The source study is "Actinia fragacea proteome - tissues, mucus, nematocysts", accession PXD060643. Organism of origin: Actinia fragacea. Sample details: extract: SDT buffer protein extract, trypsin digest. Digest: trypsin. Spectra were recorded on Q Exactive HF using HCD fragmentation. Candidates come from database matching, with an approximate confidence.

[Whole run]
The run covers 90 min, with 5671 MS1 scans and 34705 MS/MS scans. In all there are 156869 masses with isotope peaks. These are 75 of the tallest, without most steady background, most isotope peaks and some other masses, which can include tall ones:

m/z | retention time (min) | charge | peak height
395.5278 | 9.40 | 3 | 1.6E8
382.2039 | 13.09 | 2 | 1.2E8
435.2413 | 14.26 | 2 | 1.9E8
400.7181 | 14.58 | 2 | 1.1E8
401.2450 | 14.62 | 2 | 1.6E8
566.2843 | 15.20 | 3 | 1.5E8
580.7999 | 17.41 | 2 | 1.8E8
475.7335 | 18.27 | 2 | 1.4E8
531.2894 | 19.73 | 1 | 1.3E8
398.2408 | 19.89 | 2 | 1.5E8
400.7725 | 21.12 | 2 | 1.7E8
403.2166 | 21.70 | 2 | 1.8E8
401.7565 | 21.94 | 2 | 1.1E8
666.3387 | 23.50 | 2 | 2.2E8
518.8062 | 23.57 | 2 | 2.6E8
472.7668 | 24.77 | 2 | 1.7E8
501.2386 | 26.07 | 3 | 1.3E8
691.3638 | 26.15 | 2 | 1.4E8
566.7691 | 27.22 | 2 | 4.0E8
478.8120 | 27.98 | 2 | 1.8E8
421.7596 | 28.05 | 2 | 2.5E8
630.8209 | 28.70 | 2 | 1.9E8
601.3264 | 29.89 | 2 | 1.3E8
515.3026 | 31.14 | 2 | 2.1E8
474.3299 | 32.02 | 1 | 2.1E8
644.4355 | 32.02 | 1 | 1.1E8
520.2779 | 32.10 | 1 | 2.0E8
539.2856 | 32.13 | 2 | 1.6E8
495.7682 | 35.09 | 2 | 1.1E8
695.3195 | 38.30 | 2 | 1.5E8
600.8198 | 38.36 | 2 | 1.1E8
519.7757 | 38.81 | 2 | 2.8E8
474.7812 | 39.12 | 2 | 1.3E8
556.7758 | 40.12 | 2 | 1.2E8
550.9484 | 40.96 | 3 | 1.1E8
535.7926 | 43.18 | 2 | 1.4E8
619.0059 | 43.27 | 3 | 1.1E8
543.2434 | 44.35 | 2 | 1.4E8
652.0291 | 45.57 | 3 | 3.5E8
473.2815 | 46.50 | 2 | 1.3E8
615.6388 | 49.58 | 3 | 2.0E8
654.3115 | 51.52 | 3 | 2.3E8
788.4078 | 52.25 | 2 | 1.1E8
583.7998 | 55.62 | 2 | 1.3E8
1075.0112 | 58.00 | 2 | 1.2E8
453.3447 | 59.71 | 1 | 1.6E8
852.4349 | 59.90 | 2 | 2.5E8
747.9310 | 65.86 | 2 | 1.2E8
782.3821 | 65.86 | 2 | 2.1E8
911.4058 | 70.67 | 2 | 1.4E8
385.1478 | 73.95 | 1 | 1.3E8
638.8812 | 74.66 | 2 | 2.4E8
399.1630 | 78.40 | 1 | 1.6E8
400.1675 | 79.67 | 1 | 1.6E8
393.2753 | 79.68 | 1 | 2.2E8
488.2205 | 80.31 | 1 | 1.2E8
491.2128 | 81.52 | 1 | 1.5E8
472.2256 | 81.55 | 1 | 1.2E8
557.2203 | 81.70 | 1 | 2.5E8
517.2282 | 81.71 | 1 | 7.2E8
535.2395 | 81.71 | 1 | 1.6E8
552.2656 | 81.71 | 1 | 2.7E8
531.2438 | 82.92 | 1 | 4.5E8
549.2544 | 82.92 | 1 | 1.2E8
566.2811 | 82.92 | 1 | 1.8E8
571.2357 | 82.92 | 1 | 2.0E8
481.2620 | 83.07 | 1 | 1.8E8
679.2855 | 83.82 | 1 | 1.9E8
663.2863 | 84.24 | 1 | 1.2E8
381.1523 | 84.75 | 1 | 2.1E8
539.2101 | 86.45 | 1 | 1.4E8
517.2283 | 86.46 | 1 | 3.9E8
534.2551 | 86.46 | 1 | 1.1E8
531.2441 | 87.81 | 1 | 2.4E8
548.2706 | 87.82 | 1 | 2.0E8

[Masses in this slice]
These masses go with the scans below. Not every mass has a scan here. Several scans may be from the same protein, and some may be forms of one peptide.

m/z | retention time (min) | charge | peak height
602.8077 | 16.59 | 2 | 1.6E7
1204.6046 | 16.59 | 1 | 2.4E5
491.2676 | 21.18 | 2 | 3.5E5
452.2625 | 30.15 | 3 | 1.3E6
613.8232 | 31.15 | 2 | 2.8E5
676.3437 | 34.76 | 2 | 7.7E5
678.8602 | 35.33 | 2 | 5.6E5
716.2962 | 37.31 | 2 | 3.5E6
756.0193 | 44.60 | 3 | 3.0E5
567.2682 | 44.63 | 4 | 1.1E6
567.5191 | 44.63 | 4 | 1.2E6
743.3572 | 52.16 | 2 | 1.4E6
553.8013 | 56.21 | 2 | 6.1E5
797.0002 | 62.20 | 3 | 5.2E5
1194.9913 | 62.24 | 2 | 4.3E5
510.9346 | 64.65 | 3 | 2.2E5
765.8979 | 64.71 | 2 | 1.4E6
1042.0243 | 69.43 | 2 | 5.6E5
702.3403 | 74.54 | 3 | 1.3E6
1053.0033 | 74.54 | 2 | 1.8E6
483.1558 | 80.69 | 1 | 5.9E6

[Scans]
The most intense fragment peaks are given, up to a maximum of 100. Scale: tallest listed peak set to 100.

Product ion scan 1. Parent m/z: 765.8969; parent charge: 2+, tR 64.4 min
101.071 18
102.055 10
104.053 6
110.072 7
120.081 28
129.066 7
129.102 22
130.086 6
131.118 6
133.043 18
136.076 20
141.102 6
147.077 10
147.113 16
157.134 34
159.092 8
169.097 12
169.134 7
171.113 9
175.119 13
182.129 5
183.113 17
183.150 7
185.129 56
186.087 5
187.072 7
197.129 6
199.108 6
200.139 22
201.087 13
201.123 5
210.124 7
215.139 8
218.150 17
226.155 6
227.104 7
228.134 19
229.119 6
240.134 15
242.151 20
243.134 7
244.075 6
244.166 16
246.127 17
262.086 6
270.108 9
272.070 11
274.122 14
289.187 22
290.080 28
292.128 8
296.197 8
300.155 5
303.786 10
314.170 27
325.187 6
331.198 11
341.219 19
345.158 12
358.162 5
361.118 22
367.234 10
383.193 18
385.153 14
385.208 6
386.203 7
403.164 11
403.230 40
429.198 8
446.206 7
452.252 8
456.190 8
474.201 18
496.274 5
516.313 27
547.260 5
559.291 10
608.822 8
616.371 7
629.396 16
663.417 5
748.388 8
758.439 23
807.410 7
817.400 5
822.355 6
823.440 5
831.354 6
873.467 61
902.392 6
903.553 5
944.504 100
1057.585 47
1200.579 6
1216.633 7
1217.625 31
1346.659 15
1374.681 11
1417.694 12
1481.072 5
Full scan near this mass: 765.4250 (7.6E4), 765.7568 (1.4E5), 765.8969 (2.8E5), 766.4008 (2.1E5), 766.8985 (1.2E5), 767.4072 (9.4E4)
Ion assignments:
147.113 → y1+
218.150 → y2+
289.187 → y3+
403.230 → y4+
516.313 → y5+
629.396 → y6+
758.439 → y7+
873.467 → y8+
944.504 → y9+
1057.585 → y10+
1217.625 → y11+
1346.659 → y12+
1417.694 → y13+
185.129 → b2+
314.170 → b3+
474.201 → b4+
902.392 → b8+
129.102 → y1-H2O+
130.086 → y1-NH3+
200.139 → y2-H2O+
201.123 → y2-NH3+
386.203 → y4-NH3+
456.190 → b4-H2O+
157.134 → a2+
446.206 → a4+
186.087 → NA internal
187.072 → AD internal
201.087 → AE internal
215.139 → EL-CO internal
228.134 → IN internal
243.134 → EL internal
246.127 → C[+57.0215]L-CO internal
262.086 → EC[+57.0215]-CO internal
272.070 → EC[+57.0215]-H2O internal
274.122 → C[+57.0215]L internal
290.080 → EC[+57.0215] internal
300.155 → LAD internal
341.219 → LIN internal
345.158 → C[+57.0215]LA internal
358.162 → DEL internal
361.118 → AEC[+57.0215] internal
385.153 → EC[+57.0215]L-H2O internal
403.164 → EC[+57.0215]L internal
429.198 → LADE internal
102.055 → immonium E
133.043 → immonium C(cam)
Proposed sequence: IAEC[+57.0215]LADELINAAK
Chance of being right: 99%
From: 40S ribosomal protein S5 (LOC116308666, A0A6P8J4M8, Actinia tenebrosa)

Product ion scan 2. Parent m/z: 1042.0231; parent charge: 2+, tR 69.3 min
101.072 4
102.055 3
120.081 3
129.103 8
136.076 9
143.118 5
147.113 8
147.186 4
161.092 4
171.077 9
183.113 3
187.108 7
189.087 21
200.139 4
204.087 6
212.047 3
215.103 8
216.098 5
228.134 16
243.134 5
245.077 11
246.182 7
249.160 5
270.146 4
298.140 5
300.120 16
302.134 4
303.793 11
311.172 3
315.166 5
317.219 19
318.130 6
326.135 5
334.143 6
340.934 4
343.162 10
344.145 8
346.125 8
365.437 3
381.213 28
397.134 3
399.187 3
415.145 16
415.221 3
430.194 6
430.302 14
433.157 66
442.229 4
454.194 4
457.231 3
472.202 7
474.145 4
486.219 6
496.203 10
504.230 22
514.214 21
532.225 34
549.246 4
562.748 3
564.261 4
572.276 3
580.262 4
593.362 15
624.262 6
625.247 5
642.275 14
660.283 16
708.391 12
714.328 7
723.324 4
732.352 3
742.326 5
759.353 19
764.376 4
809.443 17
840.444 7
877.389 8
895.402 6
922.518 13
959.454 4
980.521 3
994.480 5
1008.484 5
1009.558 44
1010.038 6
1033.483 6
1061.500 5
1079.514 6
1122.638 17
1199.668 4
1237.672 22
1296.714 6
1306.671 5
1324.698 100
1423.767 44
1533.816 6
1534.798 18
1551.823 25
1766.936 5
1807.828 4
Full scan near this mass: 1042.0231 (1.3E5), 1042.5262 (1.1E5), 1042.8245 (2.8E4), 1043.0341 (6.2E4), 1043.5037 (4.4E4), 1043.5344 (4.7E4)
Ion assignments:
147.113 → y1+
246.182 → y2+
317.219 → y3+
430.302 → y4+
593.362 → y5+
708.391 → y6+
809.443 → y7+
922.518 → y8+
1009.558 → y9+
1122.638 → y10+
1237.672 → y11+
1324.698 → y12+
1423.767 → y13+
1551.823 → y14+
189.087 → b2+
318.130 → b3+
433.157 → b4+
532.225 → b5+
660.283 → b6+
759.353 → b7+
129.103 → y1-H2O+
1533.816 → y14-H2O+
1534.798 → y14-NH3+
171.077 → b2-H2O+
300.120 → b3-H2O+
415.145 → b4-H2O+
514.214 → b5-H2O+
642.275 → b6-H2O+
742.326 → b7-NH3+
161.092 → a2+
504.230 → a5+
187.108 → VS internal
200.139 → VQ-CO internal
215.103 → DV internal
228.134 → VQ internal
245.077 → ED internal
302.134 → VSD internal
315.166 → QVS internal
326.135 → EDV-H2O internal
343.162 → DVQ internal
344.145 → EDV internal
346.125 → TED internal
415.221 → VSDI internal
430.194 → QVSD internal
442.229 → DVQV internal
472.202 → EDVQ internal
101.072 → immonium Q
102.055 → immonium E
136.076 → immonium Y
Proposed sequence: STEDVQVSDISLTDYIAVK
Chance of being right: 99%
From: 40S ribosomal protein S5 (LOC116308666, A0A6P8J4M8, Actinia tenebrosa)

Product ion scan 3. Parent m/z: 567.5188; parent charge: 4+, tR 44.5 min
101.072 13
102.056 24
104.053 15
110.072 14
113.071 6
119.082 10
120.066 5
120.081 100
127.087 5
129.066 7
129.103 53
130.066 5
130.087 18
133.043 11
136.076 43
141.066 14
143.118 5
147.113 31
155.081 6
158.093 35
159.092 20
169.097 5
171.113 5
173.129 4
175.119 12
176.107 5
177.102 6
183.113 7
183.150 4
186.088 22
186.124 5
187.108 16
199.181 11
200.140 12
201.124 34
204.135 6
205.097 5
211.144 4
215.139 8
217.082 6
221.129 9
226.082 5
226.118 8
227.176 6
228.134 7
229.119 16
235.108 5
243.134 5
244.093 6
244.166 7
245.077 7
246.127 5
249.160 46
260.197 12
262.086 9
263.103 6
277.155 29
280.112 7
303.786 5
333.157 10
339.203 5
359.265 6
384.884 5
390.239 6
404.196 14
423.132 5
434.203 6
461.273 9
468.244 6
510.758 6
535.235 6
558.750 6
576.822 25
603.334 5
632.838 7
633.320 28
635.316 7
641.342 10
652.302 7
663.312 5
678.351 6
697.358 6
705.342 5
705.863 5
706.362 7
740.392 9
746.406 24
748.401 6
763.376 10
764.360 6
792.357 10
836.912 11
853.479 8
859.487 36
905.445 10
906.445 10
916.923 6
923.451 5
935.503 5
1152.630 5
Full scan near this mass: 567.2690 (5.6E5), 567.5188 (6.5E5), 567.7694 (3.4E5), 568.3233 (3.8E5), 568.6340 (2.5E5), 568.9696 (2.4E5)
Ion assignments:
147.113 → y1+
260.197 → y2+
359.265 → y3+
603.334 → y5+
740.392 → y6+
853.479 → y7+
1152.630 → y11+
576.822 → y11++
384.884 → y11+++
641.342 → y12++
705.863 → y13++
763.376 → y14++
836.912 → y15++
916.923 → y16++
186.088 → b2+
333.157 → b3+
434.203 → b4+
129.103 → y1-H2O+
130.087 → y1-NH3+
697.358 → y13-NH3++
158.093 → a2+
226.082 → EGG-H2O internal
244.093 → EGG internal
423.132 → C[+57.0215]FD internal
102.056 → immonium E
110.072 → immonium H
120.081 → immonium F
133.043 → immonium C(cam)
706.362 → y13++ 13C
Proposed sequence: NAFTC[+57.0215]FDEEGGGKIHEDVLK via the M+1 peak
Chance of being right: 99%
From: Myosin regulatory light chain 12B-like (LOC116293213, A0A6P8HJB2, Actinia tenebrosa)

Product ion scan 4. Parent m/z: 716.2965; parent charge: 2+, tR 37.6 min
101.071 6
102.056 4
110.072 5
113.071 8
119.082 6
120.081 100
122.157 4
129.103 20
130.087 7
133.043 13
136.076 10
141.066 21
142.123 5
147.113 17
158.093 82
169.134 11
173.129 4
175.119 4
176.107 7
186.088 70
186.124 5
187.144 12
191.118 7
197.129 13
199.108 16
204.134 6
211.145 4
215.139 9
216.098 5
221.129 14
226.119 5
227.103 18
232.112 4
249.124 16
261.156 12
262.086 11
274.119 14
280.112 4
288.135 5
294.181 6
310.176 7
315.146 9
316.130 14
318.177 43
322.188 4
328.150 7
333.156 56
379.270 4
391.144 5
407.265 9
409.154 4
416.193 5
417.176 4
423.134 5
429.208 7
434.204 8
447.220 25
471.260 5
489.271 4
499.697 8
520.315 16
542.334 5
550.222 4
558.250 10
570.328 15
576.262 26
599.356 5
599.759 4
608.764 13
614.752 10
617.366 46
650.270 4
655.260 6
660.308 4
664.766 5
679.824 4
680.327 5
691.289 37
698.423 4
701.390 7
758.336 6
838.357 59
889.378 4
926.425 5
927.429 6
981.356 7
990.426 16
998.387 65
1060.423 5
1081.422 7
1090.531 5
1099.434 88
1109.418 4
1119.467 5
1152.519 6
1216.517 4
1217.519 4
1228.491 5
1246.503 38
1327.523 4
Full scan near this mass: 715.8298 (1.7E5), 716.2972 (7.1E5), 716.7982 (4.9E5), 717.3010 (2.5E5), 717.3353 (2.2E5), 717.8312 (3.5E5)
Ion assignments:
147.113 → y1+
204.134 → y2+
261.156 → y3+
318.177 → y4+
447.220 → y5+
576.262 → y6+
691.289 → y7+
838.357 → y8+
998.387 → y9+
499.697 → y9++
1099.434 → y10+
550.222 → y10++
1246.503 → y11+
186.088 → b2+
333.156 → b3+
434.204 → b4+
129.103 → y1-H2O+
130.087 → y1-NH3+
186.124 → y2-H2O+
429.208 → y5-H2O+
558.250 → y6-H2O+
981.356 → y9-NH3+
1081.422 → y10-H2O+
1228.491 → y11-H2O+
614.752 → y11-H2O++
650.270 → y12-H2O++
315.146 → b3-H2O+
316.130 → b3-NH3+
416.193 → b4-H2O+
417.176 → b4-NH3+
158.093 → a2+
221.129 → FT-CO internal
249.124 → FT internal
262.086 → TC[+57.0215] internal
391.144 → FTC[+57.0215]-H2O internal
409.154 → FTC[+57.0215] internal
423.134 → C[+57.0215]FD internal
102.056 → immonium E
120.081 → immonium F
133.043 → immonium C(cam)
Proposed sequence: NAFTC[+57.0215]FDEEGGGK
Chance of being right: 99%
From: Myosin regulatory light chain 12B-like (LOC116293213, A0A6P8HJB2, Actinia tenebrosa)

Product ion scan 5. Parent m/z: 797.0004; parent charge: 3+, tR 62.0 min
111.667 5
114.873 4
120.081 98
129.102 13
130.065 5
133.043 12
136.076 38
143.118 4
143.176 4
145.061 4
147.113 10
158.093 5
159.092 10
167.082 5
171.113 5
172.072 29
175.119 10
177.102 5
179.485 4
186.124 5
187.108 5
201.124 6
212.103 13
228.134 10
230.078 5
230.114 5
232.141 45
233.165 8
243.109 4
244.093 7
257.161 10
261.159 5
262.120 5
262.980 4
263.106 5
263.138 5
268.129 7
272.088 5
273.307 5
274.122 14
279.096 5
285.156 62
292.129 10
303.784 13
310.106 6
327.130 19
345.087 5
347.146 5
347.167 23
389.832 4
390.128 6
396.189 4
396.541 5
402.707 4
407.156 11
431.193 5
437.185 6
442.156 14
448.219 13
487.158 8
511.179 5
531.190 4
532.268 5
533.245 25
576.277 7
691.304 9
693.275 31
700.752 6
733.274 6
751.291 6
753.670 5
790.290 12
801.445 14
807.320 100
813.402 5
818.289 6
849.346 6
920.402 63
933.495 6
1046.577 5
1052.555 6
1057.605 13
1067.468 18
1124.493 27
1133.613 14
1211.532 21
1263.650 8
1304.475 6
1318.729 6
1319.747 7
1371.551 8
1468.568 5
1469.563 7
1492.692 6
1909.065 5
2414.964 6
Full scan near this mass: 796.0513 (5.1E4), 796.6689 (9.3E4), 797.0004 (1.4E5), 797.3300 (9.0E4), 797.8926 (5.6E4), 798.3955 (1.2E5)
Ion assignments:
175.119 → y1+
232.141 → y2+
347.167 → y3+
533.245 → y4+
693.275 → y5+
347.146 → y5++
807.320 → y6+
920.402 → y7+
1067.468 → y8+
1124.493 → y9+
1211.532 → y10+
1371.551 → y11+
849.346 → y14++
172.072 → b2+
285.156 → b3+
448.219 → b4+
576.277 → b5+
691.304 → b6+
1468.568 → b13+
158.093 → y1-NH3+
790.290 → y6-NH3+
1469.563 → y12-NH3+
268.129 → b3-NH3+
431.193 → b4-NH3+
1304.475 → b12-NH3+
257.161 → a3+
143.118 → GL-CO internal
145.061 → SG internal
171.113 → GL internal
212.103 → PN internal
228.134 → IN internal
230.078 → ND internal
233.165 → FI-CO internal
244.093 → QD internal
261.159 → FI internal
292.129 → YQ internal
327.130 → DPN internal
407.156 → YQD internal
442.156 → DPND internal
487.158 → PNDC[+57.0215] internal
120.081 → immonium F
133.043 → immonium C(cam)
136.076 → immonium Y
159.092 → immonium W
Proposed sequence: NGLYQDPNDC[+57.0215]SGFINC[+57.0215]WDGR via the M+1 peak
Chance of being right: 99%
From: Chitin-binding domain protein cbd-1-like (LOC116308686, A0A6P8J5N5, Actinia tenebrosa)

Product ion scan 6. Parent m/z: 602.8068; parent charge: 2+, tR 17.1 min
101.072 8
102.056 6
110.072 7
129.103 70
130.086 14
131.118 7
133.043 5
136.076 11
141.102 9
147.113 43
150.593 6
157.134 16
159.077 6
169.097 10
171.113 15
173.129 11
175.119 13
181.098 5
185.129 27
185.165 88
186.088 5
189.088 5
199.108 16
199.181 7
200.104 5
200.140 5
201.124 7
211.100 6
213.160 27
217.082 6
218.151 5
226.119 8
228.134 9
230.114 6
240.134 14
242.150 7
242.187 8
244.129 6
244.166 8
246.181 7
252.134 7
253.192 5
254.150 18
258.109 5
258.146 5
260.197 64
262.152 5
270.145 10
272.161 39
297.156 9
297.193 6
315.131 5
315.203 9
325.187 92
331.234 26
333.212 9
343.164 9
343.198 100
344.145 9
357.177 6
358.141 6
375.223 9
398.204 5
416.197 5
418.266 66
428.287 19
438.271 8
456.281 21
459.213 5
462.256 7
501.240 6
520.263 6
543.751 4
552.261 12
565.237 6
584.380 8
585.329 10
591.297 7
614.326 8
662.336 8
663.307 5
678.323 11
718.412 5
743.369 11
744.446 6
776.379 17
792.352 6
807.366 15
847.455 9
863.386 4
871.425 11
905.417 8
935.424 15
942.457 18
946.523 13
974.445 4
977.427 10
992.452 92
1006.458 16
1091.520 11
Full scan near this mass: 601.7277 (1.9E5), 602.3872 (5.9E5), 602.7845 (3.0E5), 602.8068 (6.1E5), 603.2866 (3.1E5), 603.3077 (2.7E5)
Ion assignments:
147.113 → y1+
246.181 → y2+
333.212 → y3+
462.256 → y4+
591.297 → y5+
662.336 → y6+
776.379 → y7+
905.417 → y8+
992.452 → y9+
1091.520 → y10+
213.160 → b2+
129.103 → y1-H2O+
130.086 → y1-NH3+
315.203 → y3-H2O+
974.445 → y9-H2O+
185.165 → a2+
315.131 → ENA internal
102.056 → immonium E
Proposed sequence: IVSENAEESVK
Chance of being right: 99%
From: Succinate--CoA ligase [GDP-forming] subunit beta, mitochondrial (LOC116305138, A0A6P8IUW5, Actinia tenebrosa)

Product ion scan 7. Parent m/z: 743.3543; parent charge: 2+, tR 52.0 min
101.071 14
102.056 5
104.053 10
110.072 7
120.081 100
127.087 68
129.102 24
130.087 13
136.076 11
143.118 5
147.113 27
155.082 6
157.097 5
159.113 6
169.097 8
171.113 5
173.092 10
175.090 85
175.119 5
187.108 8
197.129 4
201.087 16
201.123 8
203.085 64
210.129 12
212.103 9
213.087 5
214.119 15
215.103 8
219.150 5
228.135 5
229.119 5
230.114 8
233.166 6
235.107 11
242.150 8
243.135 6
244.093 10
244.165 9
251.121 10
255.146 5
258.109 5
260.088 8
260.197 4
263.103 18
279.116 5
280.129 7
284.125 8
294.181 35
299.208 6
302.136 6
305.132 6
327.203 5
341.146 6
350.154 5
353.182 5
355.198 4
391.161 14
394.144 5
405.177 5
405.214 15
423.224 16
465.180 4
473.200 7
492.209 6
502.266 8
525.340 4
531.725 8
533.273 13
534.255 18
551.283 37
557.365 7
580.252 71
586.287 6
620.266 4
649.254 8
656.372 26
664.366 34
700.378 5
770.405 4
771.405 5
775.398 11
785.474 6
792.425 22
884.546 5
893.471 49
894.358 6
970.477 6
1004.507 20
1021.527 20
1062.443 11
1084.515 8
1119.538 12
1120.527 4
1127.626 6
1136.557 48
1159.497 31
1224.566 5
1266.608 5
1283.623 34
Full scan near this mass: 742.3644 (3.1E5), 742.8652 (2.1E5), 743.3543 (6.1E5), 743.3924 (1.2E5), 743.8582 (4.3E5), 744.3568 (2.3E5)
Ion assignments:
147.113 → y1+
294.181 → y2+
423.224 → y3+
551.283 → y4+
664.366 → y5+
792.425 → y6+
893.471 → y7+
1021.527 → y8+
1136.557 → y9+
1283.623 → y10+
203.085 → b2+
350.154 → b3+
465.180 → b4+
129.102 → y1-H2O+
130.087 → y1-NH3+
405.214 → y3-H2O+
533.273 → y4-H2O+
534.255 → y4-NH3+
775.398 → y6-NH3+
1004.507 → y8-NH3+
502.266 → y8-H2O++
1119.538 → y9-NH3+
1266.608 → y10-NH3+
175.090 → a2+
212.103 → QT-H2O internal
230.114 → QT internal
235.107 → FD-CO internal
242.150 → QI internal
244.093 → DQ internal
251.121 → MF-CO internal
258.109 → QE internal
263.103 → FD internal
279.116 → MF internal
391.161 → FDQ internal
394.144 → MFD internal
405.177 → QEF internal
473.200 → DQTQ internal
492.209 → FDQT internal
101.071 → immonium Q
102.056 → immonium E
104.053 → immonium M
120.081 → immonium F
Proposed sequence: AMFDQTQIQEFK
Chance of being right: 99%
From: a variant or close relative of Myosin regulatory light chain 12B-like (LOC116293213, A0A6P8HJB2, Actinia tenebrosa)

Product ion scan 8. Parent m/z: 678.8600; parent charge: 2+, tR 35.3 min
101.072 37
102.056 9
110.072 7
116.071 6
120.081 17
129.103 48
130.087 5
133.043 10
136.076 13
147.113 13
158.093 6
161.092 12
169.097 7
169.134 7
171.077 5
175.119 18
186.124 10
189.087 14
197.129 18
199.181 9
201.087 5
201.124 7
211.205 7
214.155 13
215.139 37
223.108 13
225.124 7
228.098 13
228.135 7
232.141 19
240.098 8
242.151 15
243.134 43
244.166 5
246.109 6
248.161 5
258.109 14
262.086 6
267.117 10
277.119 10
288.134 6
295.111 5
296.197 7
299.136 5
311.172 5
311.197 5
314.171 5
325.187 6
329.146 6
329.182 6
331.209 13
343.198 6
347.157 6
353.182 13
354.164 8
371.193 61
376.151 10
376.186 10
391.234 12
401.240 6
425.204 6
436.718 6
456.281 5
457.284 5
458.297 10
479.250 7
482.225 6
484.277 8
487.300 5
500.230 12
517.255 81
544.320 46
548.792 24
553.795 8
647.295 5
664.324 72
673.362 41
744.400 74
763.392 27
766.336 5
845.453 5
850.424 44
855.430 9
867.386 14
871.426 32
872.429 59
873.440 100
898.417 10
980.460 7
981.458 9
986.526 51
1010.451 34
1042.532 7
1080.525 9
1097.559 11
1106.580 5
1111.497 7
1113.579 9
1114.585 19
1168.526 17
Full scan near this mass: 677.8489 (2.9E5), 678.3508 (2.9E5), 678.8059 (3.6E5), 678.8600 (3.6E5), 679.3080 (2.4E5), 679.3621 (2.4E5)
Ion assignments:
673.362 → y5+
744.400 → y6+
873.440 → y7+
1114.585 → y10+
243.134 → b2+
314.171 → b3+
484.277 → b5+
1097.559 → b10+
242.151 → y2-H2O+
371.193 → y3-H2O+
500.230 → y4-NH3+
855.430 → y7-H2O+
548.792 → y10-H2O++
225.124 → b2-H2O+
1080.525 → b10-NH3+
215.139 → a2+
456.281 → a5+
101.072 → immonium Q
102.056 → immonium E
Proposed sequence: LEAVAEARQEQL
Chance of being right: 99%
From: Deformed epidermal autoregulatory factor 1 homolog (LOC116305042, A0A6P8IU06, Actinia tenebrosa)

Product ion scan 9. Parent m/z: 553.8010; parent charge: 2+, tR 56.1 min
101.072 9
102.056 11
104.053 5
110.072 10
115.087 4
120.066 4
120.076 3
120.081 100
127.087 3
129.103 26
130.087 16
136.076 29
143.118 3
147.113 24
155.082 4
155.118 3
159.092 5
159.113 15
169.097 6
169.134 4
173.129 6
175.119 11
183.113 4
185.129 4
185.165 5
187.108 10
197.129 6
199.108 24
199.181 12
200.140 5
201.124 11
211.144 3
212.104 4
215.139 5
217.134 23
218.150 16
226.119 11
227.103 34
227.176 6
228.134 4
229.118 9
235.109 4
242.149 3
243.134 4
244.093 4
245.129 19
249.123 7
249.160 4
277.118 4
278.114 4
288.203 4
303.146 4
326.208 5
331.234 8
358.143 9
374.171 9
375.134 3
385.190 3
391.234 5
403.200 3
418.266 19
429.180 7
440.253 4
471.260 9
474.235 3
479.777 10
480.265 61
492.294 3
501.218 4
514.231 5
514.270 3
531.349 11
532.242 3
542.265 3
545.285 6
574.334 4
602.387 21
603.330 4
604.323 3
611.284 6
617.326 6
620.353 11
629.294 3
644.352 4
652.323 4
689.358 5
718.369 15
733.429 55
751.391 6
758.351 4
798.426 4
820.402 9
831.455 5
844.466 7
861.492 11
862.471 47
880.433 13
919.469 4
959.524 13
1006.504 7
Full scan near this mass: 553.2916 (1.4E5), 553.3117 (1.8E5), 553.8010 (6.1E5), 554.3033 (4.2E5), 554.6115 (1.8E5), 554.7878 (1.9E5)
Ion assignments:
147.113 → y1+
218.150 → y2+
331.234 → y3+
418.266 → y4+
531.349 → y5+
602.387 → y6+
733.429 → y7+
862.471 → y8+
959.524 → y9+
480.265 → y9++
245.129 → b2+
374.171 → b3+
129.103 → y1-H2O+
130.087 → y1-NH3+
200.140 → y2-H2O+
201.124 → y2-NH3+
844.466 → y8-H2O+
471.260 → y9-H2O++
758.351 → b7-H2O+
217.134 → a2+
545.285 → prec-NH3++
185.129 → AL internal
199.108 → PE-CO internal
227.103 → PE internal
358.143 → PEM internal
403.200 → MALS internal
429.180 → PEMA internal
542.265 → PEMAL internal
629.294 → PEMALS internal
102.056 → immonium E
104.053 → immonium M
120.081 → immonium F
Proposed sequence: FPEMALSLAK
Chance of being right: 99%
From: Deaminated glutathione amidase-like (LOC116294872, A0A6P8I0L1, Actinia tenebrosa)

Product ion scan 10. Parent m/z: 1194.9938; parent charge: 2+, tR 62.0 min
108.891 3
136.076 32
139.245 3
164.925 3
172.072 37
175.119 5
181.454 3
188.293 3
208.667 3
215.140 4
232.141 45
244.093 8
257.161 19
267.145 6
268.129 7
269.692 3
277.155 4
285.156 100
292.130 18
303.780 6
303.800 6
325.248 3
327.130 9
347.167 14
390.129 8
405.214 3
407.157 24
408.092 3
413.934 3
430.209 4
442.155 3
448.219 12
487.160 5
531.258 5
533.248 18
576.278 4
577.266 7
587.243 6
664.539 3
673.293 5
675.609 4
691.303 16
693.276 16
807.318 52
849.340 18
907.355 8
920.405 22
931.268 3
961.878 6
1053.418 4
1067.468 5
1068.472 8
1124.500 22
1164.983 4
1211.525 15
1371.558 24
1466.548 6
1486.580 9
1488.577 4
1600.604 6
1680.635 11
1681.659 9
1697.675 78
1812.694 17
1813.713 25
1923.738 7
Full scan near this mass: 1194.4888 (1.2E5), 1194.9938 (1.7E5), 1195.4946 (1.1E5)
Ion assignments:
175.119 → y1+
232.141 → y2+
347.167 → y3+
533.248 → y4+
693.276 → y5+
807.318 → y6+
920.405 → y7+
1067.468 → y8+
1124.500 → y9+
1211.525 → y10+
1371.558 → y11+
1486.580 → y12+
1697.675 → y14+
849.340 → y14++
1812.694 → y15+
172.072 → b2+
285.156 → b3+
448.219 → b4+
576.278 → b5+
691.303 → b6+
1680.635 → y14-NH3+
1923.738 → y16-NH3+
961.878 → y16-H2O++
267.145 → b3-H2O+
268.129 → b3-NH3+
430.209 → b4-H2O+
673.293 → b6-H2O+
257.161 → a3+
244.093 → QD internal
277.155 → LY internal
292.130 → YQ internal
327.130 → DPN internal
405.214 → LYQ internal
407.157 → YQD internal
442.155 → DPND internal
487.160 → PNDC[+57.0215] internal
136.076 → immonium Y
1068.472 → y8+ 13C
1813.713 → y15+ 13C
Proposed sequence: NGLYQDPNDC[+57.0215]SGFINC[+57.0215]WDGR via the M+1 peak
Chance of being right: 99%
From: Chitin-binding domain protein cbd-1-like (LOC116308686, A0A6P8J5N5, Actinia tenebrosa)

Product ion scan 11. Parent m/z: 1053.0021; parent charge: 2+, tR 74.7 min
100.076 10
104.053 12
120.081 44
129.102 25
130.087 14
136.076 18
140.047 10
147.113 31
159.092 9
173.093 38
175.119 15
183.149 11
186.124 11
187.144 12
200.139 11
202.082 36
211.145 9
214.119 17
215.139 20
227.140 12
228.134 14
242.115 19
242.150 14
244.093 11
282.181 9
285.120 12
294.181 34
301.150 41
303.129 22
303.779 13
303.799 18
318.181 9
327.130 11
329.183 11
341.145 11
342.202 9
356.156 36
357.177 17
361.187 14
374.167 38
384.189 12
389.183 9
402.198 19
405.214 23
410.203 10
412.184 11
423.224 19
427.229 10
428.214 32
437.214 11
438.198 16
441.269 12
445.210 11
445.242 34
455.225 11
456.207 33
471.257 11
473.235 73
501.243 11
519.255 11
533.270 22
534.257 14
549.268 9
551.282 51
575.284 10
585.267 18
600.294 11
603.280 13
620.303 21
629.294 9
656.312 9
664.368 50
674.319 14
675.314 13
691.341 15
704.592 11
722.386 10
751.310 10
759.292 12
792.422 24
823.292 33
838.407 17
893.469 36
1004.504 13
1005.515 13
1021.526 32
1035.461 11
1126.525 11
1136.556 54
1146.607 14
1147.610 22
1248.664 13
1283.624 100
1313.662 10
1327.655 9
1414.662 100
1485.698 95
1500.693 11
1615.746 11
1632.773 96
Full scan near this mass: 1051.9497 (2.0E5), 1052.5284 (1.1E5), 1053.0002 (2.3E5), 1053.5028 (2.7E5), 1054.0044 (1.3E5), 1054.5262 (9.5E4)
Relative to scan 7, the neutral mass is about 619.30 Da heavier. Shared peaks include that scan's y3+, y4+, y5+, y6+, y7+, y8+, y9+ and y10+.
Ion assignments:
147.113 → y1+
294.181 → y2+
423.224 → y3+
551.282 → y4+
664.368 → y5+
792.422 → y6+
893.469 → y7+
1021.526 → y8+
1136.556 → y9+
1283.624 → y10+
1414.662 → y11+
1485.698 → y12+
1632.773 → y13+
173.093 → b2+
374.167 → b4+
473.235 → b5+
620.303 → b6+
691.341 → b7+
129.102 → y1-H2O+
130.087 → y1-NH3+
405.214 → y3-H2O+
533.270 → y4-H2O+
534.257 → y4-NH3+
1004.504 → y8-NH3+
1615.746 → y13-NH3+
242.115 → b3-H2O+
356.156 → b4-H2O+
455.225 → b5-H2O+
456.207 → b5-NH3+
603.280 → b6-NH3+
674.319 → b7-NH3+
445.242 → a5+
186.124 → NV-CO internal
202.082 → SN internal
214.119 → NV internal
242.150 → QI internal
244.093 → DQ internal
285.120 → TSN-H2O internal
301.150 → SNV internal
303.129 → TSN internal
318.181 → VFA internal
361.187 → NVF internal
402.198 → TSNV internal
471.257 → QTQI internal
104.053 → immonium M
120.081 → immonium F
1005.515 → y8-NH3+ 13C
Proposed sequence: ATSNVFAMFDQTQIQEFK
Chance of being right: 99%
From: a variant or close relative of Myosin regulatory light chain 12B-like (LOC116293213, A0A6P8HJB2, Actinia tenebrosa)

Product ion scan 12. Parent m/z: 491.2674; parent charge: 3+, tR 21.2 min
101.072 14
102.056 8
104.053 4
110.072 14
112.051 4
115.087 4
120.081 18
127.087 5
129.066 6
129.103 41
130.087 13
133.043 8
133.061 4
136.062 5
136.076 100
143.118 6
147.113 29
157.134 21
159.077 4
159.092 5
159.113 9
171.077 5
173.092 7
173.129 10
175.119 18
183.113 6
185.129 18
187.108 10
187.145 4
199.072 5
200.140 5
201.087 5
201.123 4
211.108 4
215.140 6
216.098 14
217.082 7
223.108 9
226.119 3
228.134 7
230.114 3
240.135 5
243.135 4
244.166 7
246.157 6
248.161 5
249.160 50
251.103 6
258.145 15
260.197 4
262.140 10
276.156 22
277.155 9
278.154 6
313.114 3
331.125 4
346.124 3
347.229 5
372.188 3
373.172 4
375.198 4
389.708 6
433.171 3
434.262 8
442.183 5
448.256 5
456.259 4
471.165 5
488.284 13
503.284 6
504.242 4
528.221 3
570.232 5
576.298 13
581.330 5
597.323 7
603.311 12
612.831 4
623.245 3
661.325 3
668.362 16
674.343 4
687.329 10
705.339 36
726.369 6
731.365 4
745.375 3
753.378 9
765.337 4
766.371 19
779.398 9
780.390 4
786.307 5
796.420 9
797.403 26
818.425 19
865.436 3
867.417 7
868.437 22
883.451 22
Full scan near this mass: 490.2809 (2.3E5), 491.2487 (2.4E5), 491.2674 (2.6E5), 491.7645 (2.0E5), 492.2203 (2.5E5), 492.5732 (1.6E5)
Ion assignments: -
Proposed sequence: unidentified

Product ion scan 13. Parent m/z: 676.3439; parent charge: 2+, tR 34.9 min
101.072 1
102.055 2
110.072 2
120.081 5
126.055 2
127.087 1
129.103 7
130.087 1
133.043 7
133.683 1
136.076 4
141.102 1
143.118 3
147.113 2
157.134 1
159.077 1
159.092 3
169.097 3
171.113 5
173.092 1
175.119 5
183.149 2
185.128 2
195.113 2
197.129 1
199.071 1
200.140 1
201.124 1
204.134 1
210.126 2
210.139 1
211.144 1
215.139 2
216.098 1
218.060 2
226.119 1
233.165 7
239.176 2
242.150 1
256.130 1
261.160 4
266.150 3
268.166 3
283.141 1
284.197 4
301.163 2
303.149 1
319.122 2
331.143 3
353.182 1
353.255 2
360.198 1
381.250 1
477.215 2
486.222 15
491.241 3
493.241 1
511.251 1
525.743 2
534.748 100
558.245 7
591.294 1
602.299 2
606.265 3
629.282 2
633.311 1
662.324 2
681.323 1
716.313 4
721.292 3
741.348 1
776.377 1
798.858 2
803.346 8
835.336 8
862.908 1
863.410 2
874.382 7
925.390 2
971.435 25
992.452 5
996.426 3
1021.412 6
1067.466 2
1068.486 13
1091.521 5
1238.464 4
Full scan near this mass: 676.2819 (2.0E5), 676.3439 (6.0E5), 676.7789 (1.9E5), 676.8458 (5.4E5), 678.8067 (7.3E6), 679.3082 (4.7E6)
Relative to scan 6, the neutral mass is about 147.07 Da heavier. Shared peaks include scan 6's y1+, y5+, y6+, y7+, y9+ and y10+.
Ion assignments:
147.113 → y1+
591.294 → y5+
662.324 → y6+
776.377 → y7+
992.452 → y9+
1091.521 → y10+
261.160 → b2+
129.103 → y1-H2O+
130.087 → y1-NH3+
233.165 → a2+
102.055 → immonium E
120.081 → immonium F
Proposed sequence: FIVSENAEESVK
Chance of being right: 90%
From: Succinate--CoA ligase [GDP-forming] subunit beta, mitochondrial (LOC116305138, A0A6P8IUW5, Actinia tenebrosa)
Likely co-fragmented peptide: GLLAADESTGTMGK/2 at m/z 675.83, with b2+ 171.113, y2+ 204.134, b3+ 284.197, y5+ 493.241, y7+ 681.323, y9+ 925.390, y10+ 996.426, y11+ 1067.466

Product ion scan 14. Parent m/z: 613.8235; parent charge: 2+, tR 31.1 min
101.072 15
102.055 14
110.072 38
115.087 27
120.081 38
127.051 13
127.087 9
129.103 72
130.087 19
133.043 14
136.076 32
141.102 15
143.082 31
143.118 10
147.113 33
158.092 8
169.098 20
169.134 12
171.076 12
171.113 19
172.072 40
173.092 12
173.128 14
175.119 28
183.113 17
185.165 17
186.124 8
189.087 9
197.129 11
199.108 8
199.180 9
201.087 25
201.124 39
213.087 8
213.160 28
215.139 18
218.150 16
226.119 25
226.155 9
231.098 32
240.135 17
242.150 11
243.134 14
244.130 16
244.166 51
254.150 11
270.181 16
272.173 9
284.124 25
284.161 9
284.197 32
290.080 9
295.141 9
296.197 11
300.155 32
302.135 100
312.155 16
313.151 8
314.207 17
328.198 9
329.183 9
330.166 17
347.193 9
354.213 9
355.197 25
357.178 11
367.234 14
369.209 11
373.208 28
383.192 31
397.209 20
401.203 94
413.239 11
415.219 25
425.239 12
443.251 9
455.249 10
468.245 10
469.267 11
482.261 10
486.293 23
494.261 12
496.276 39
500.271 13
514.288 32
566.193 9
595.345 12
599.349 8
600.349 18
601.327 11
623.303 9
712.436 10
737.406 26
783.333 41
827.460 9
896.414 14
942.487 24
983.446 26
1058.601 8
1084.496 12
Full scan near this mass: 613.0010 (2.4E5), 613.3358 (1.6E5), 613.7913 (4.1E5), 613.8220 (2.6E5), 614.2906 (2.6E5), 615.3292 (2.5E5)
Ion assignments:
147.113 → y1+
244.166 → y2+
599.349 → y5+
712.436 → y6+
827.460 → y7+
942.487 → y8+
172.072 → b2+
129.103 → y1-H2O+
130.087 → y1-NH3+
226.155 → y2-H2O+
354.213 → y3-H2O+
355.197 → y3-NH3+
101.072 → immonium Q
Proposed sequence: GNIDDLQVQPK
Chance of being right: 90%
From: Uncharacterized protein LOC116307925 (LOC116307925, A0A6P8J2B8, Actinia tenebrosa)

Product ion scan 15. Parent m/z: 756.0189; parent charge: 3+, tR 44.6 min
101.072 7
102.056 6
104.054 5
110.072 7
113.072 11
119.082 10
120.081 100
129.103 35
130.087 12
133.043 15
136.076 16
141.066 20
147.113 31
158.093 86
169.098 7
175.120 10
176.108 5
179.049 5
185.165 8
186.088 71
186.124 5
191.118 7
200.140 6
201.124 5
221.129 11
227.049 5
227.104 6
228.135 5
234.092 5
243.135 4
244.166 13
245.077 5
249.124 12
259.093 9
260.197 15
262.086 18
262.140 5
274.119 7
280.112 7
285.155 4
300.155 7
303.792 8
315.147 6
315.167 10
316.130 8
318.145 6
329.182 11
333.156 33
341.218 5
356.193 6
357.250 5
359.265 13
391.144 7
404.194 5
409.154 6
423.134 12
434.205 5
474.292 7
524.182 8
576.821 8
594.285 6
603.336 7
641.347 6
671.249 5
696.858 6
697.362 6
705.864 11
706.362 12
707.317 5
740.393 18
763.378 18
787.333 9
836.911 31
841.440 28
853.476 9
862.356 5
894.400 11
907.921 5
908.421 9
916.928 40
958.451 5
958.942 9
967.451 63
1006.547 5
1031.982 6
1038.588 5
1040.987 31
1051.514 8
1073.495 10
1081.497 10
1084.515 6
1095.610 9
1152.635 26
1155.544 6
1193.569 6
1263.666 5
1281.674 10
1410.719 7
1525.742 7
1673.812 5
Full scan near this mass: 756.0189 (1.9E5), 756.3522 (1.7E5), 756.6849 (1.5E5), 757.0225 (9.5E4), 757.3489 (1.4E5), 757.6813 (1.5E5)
Relative to scan 4, this peptide measures about 834.46 Da heavier. Recurring here: scan 4's b2+, b3+, b4+ and y1+. Moved by the same mass: scan 4's y2+ to 1038.588 (y9+ here), y3+ to 1095.610 (y10+ here), y4+ to 1152.635 (y11+ here), y5+ to 1281.674 (y12+ here), y6+ to 1410.719 (y13+ here).
Ion assignments:
147.113 → y1+
260.197 → y2+
359.265 → y3+
474.292 → y4+
603.336 → y5+
740.393 → y6+
853.476 → y7+
1038.588 → y9+
1095.610 → y10+
1152.635 → y11+
576.821 → y11++
1281.674 → y12+
641.347 → y12++
1410.719 → y13+
705.864 → y13++
1525.742 → y14+
763.378 → y14++
836.911 → y15++
916.928 → y16++
967.451 → y17++
1040.987 → y18++
186.088 → b2+
333.156 → b3+
434.205 → b4+
129.103 → y1-H2O+
130.087 → y1-NH3+
1263.666 → y12-H2O+
696.858 → y13-H2O++
907.921 → y16-H2O++
908.421 → y16-NH3++
958.451 → y17-H2O++
958.942 → y17-NH3++
1031.982 → y18-H2O++
315.147 → b3-H2O+
316.130 → b3-NH3+
158.093 → a2+
186.124 → GK internal
221.129 → FT-CO internal
234.092 → TC[+57.0215]-CO internal
245.077 → DE internal
249.124 → FT internal
259.093 → EE internal
262.086 → TC[+57.0215] internal
391.144 → FTC[+57.0215]-H2O internal
409.154 → FTC[+57.0215] internal
423.134 → C[+57.0215]FD internal
524.182 → TC[+57.0215]FD internal
102.056 → immonium E
110.072 → immonium H
120.081 → immonium F
133.043 → immonium C(cam)
697.362 → y13-H2O++ 13C
706.362 → y13++ 13C
Proposed sequence: NAFTC[+57.0215]FDEEGGGKIHEDVLK
Chance of being right: 99%
From: Myosin regulatory light chain 12B-like (LOC116293213, A0A6P8HJB2, Actinia tenebrosa)

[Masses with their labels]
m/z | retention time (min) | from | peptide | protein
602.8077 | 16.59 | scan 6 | IVSENAEESVK | Succinate--CoA ligase [GDP-forming] subunit beta, mitochondrial (A0A6P8IUW5)
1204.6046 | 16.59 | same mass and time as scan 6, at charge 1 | IVSENAEESVK | Succinate--CoA ligase [GDP-forming] subunit beta, mitochondrial (A0A6P8IUW5)
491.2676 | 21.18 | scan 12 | unknown | -
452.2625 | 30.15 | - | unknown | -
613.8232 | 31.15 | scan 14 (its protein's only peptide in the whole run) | GNIDDLQVQPK | Uncharacterized protein LOC116307925 (A0A6P8J2B8) (rests on one peptide)
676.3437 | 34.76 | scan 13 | FIVSENAEESVK | Succinate--CoA ligase [GDP-forming] subunit beta, mitochondrial (A0A6P8IUW5)
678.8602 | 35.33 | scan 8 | LEAVAEARQEQL | Deformed epidermal autoregulatory factor 1 homolog (A0A6P8IU06)
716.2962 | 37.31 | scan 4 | NAFTC[+57.0215]FDEEGGGK | Myosin regulatory light chain 12B-like (A0A6P8HJB2)
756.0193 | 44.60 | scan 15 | NAFTC[+57.0215]FDEEGGGKIHEDVLK | Myosin regulatory light chain 12B-like (A0A6P8HJB2)
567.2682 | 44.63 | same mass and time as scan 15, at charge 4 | NAFTC[+57.0215]FDEEGGGKIHEDVLK | Myosin regulatory light chain 12B-like (A0A6P8HJB2)
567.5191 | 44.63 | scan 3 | NAFTC[+57.0215]FDEEGGGKIHEDVLK via the M+1 peak | Myosin regulatory light chain 12B-like (A0A6P8HJB2)
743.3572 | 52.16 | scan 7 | AMFDQTQIQEFK | a variant or close relative of Myosin regulatory light chain 12B-like (A0A6P8HJB2)
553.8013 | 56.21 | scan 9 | FPEMALSLAK | Deaminated glutathione amidase-like (A0A6P8I0L1)
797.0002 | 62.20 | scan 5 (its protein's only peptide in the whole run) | NGLYQDPNDC[+57.0215]SGFINC[+57.0215]WDGR via the M+1 peak | Chitin-binding domain protein cbd-1-like (A0A6P8J5N5) (rests on one peptide)
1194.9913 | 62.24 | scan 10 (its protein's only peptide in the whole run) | NGLYQDPNDC[+57.0215]SGFINC[+57.0215]WDGR via the M+1 peak | Chitin-binding domain protein cbd-1-like (A0A6P8J5N5) (rests on one peptide)
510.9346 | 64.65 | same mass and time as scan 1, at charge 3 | IAEC[+57.0215]LADELINAAK | 40S ribosomal protein S5 (A0A6P8J4M8)
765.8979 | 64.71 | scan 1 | IAEC[+57.0215]LADELINAAK | 40S ribosomal protein S5 (A0A6P8J4M8)
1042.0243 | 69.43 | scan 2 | STEDVQVSDISLTDYIAVK | 40S ribosomal protein S5 (A0A6P8J4M8)
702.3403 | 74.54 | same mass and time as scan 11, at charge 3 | ATSNVFAMFDQTQIQEFK | a variant or close relative of Myosin regulatory light chain 12B-like (A0A6P8HJB2)
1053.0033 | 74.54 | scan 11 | ATSNVFAMFDQTQIQEFK | a variant or close relative of Myosin regulatory light chain 12B-like (A0A6P8HJB2)
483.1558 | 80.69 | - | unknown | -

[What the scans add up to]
- Scans 1 and 2: 2 peptides of 40S ribosomal protein S5 (LOC116308666, A0A6P8J4M8, Actinia tenebrosa). These scans cover residues 49-67 and 194-207 of its 229 residues.
- Scans 3, 4, 7, 11 and 15: 4 peptides of Myosin regulatory light chain 12B-like (LOC116293213, A0A6P8HJB2, Actinia tenebrosa) or of its close relatives.
- Scans 6 and 13: 2 peptides of Succinate--CoA ligase [GDP-forming] subunit beta, mitochondrial (LOC116305138, A0A6P8IUW5, Actinia tenebrosa). These scans cover residues 63-74 of its 435 residues.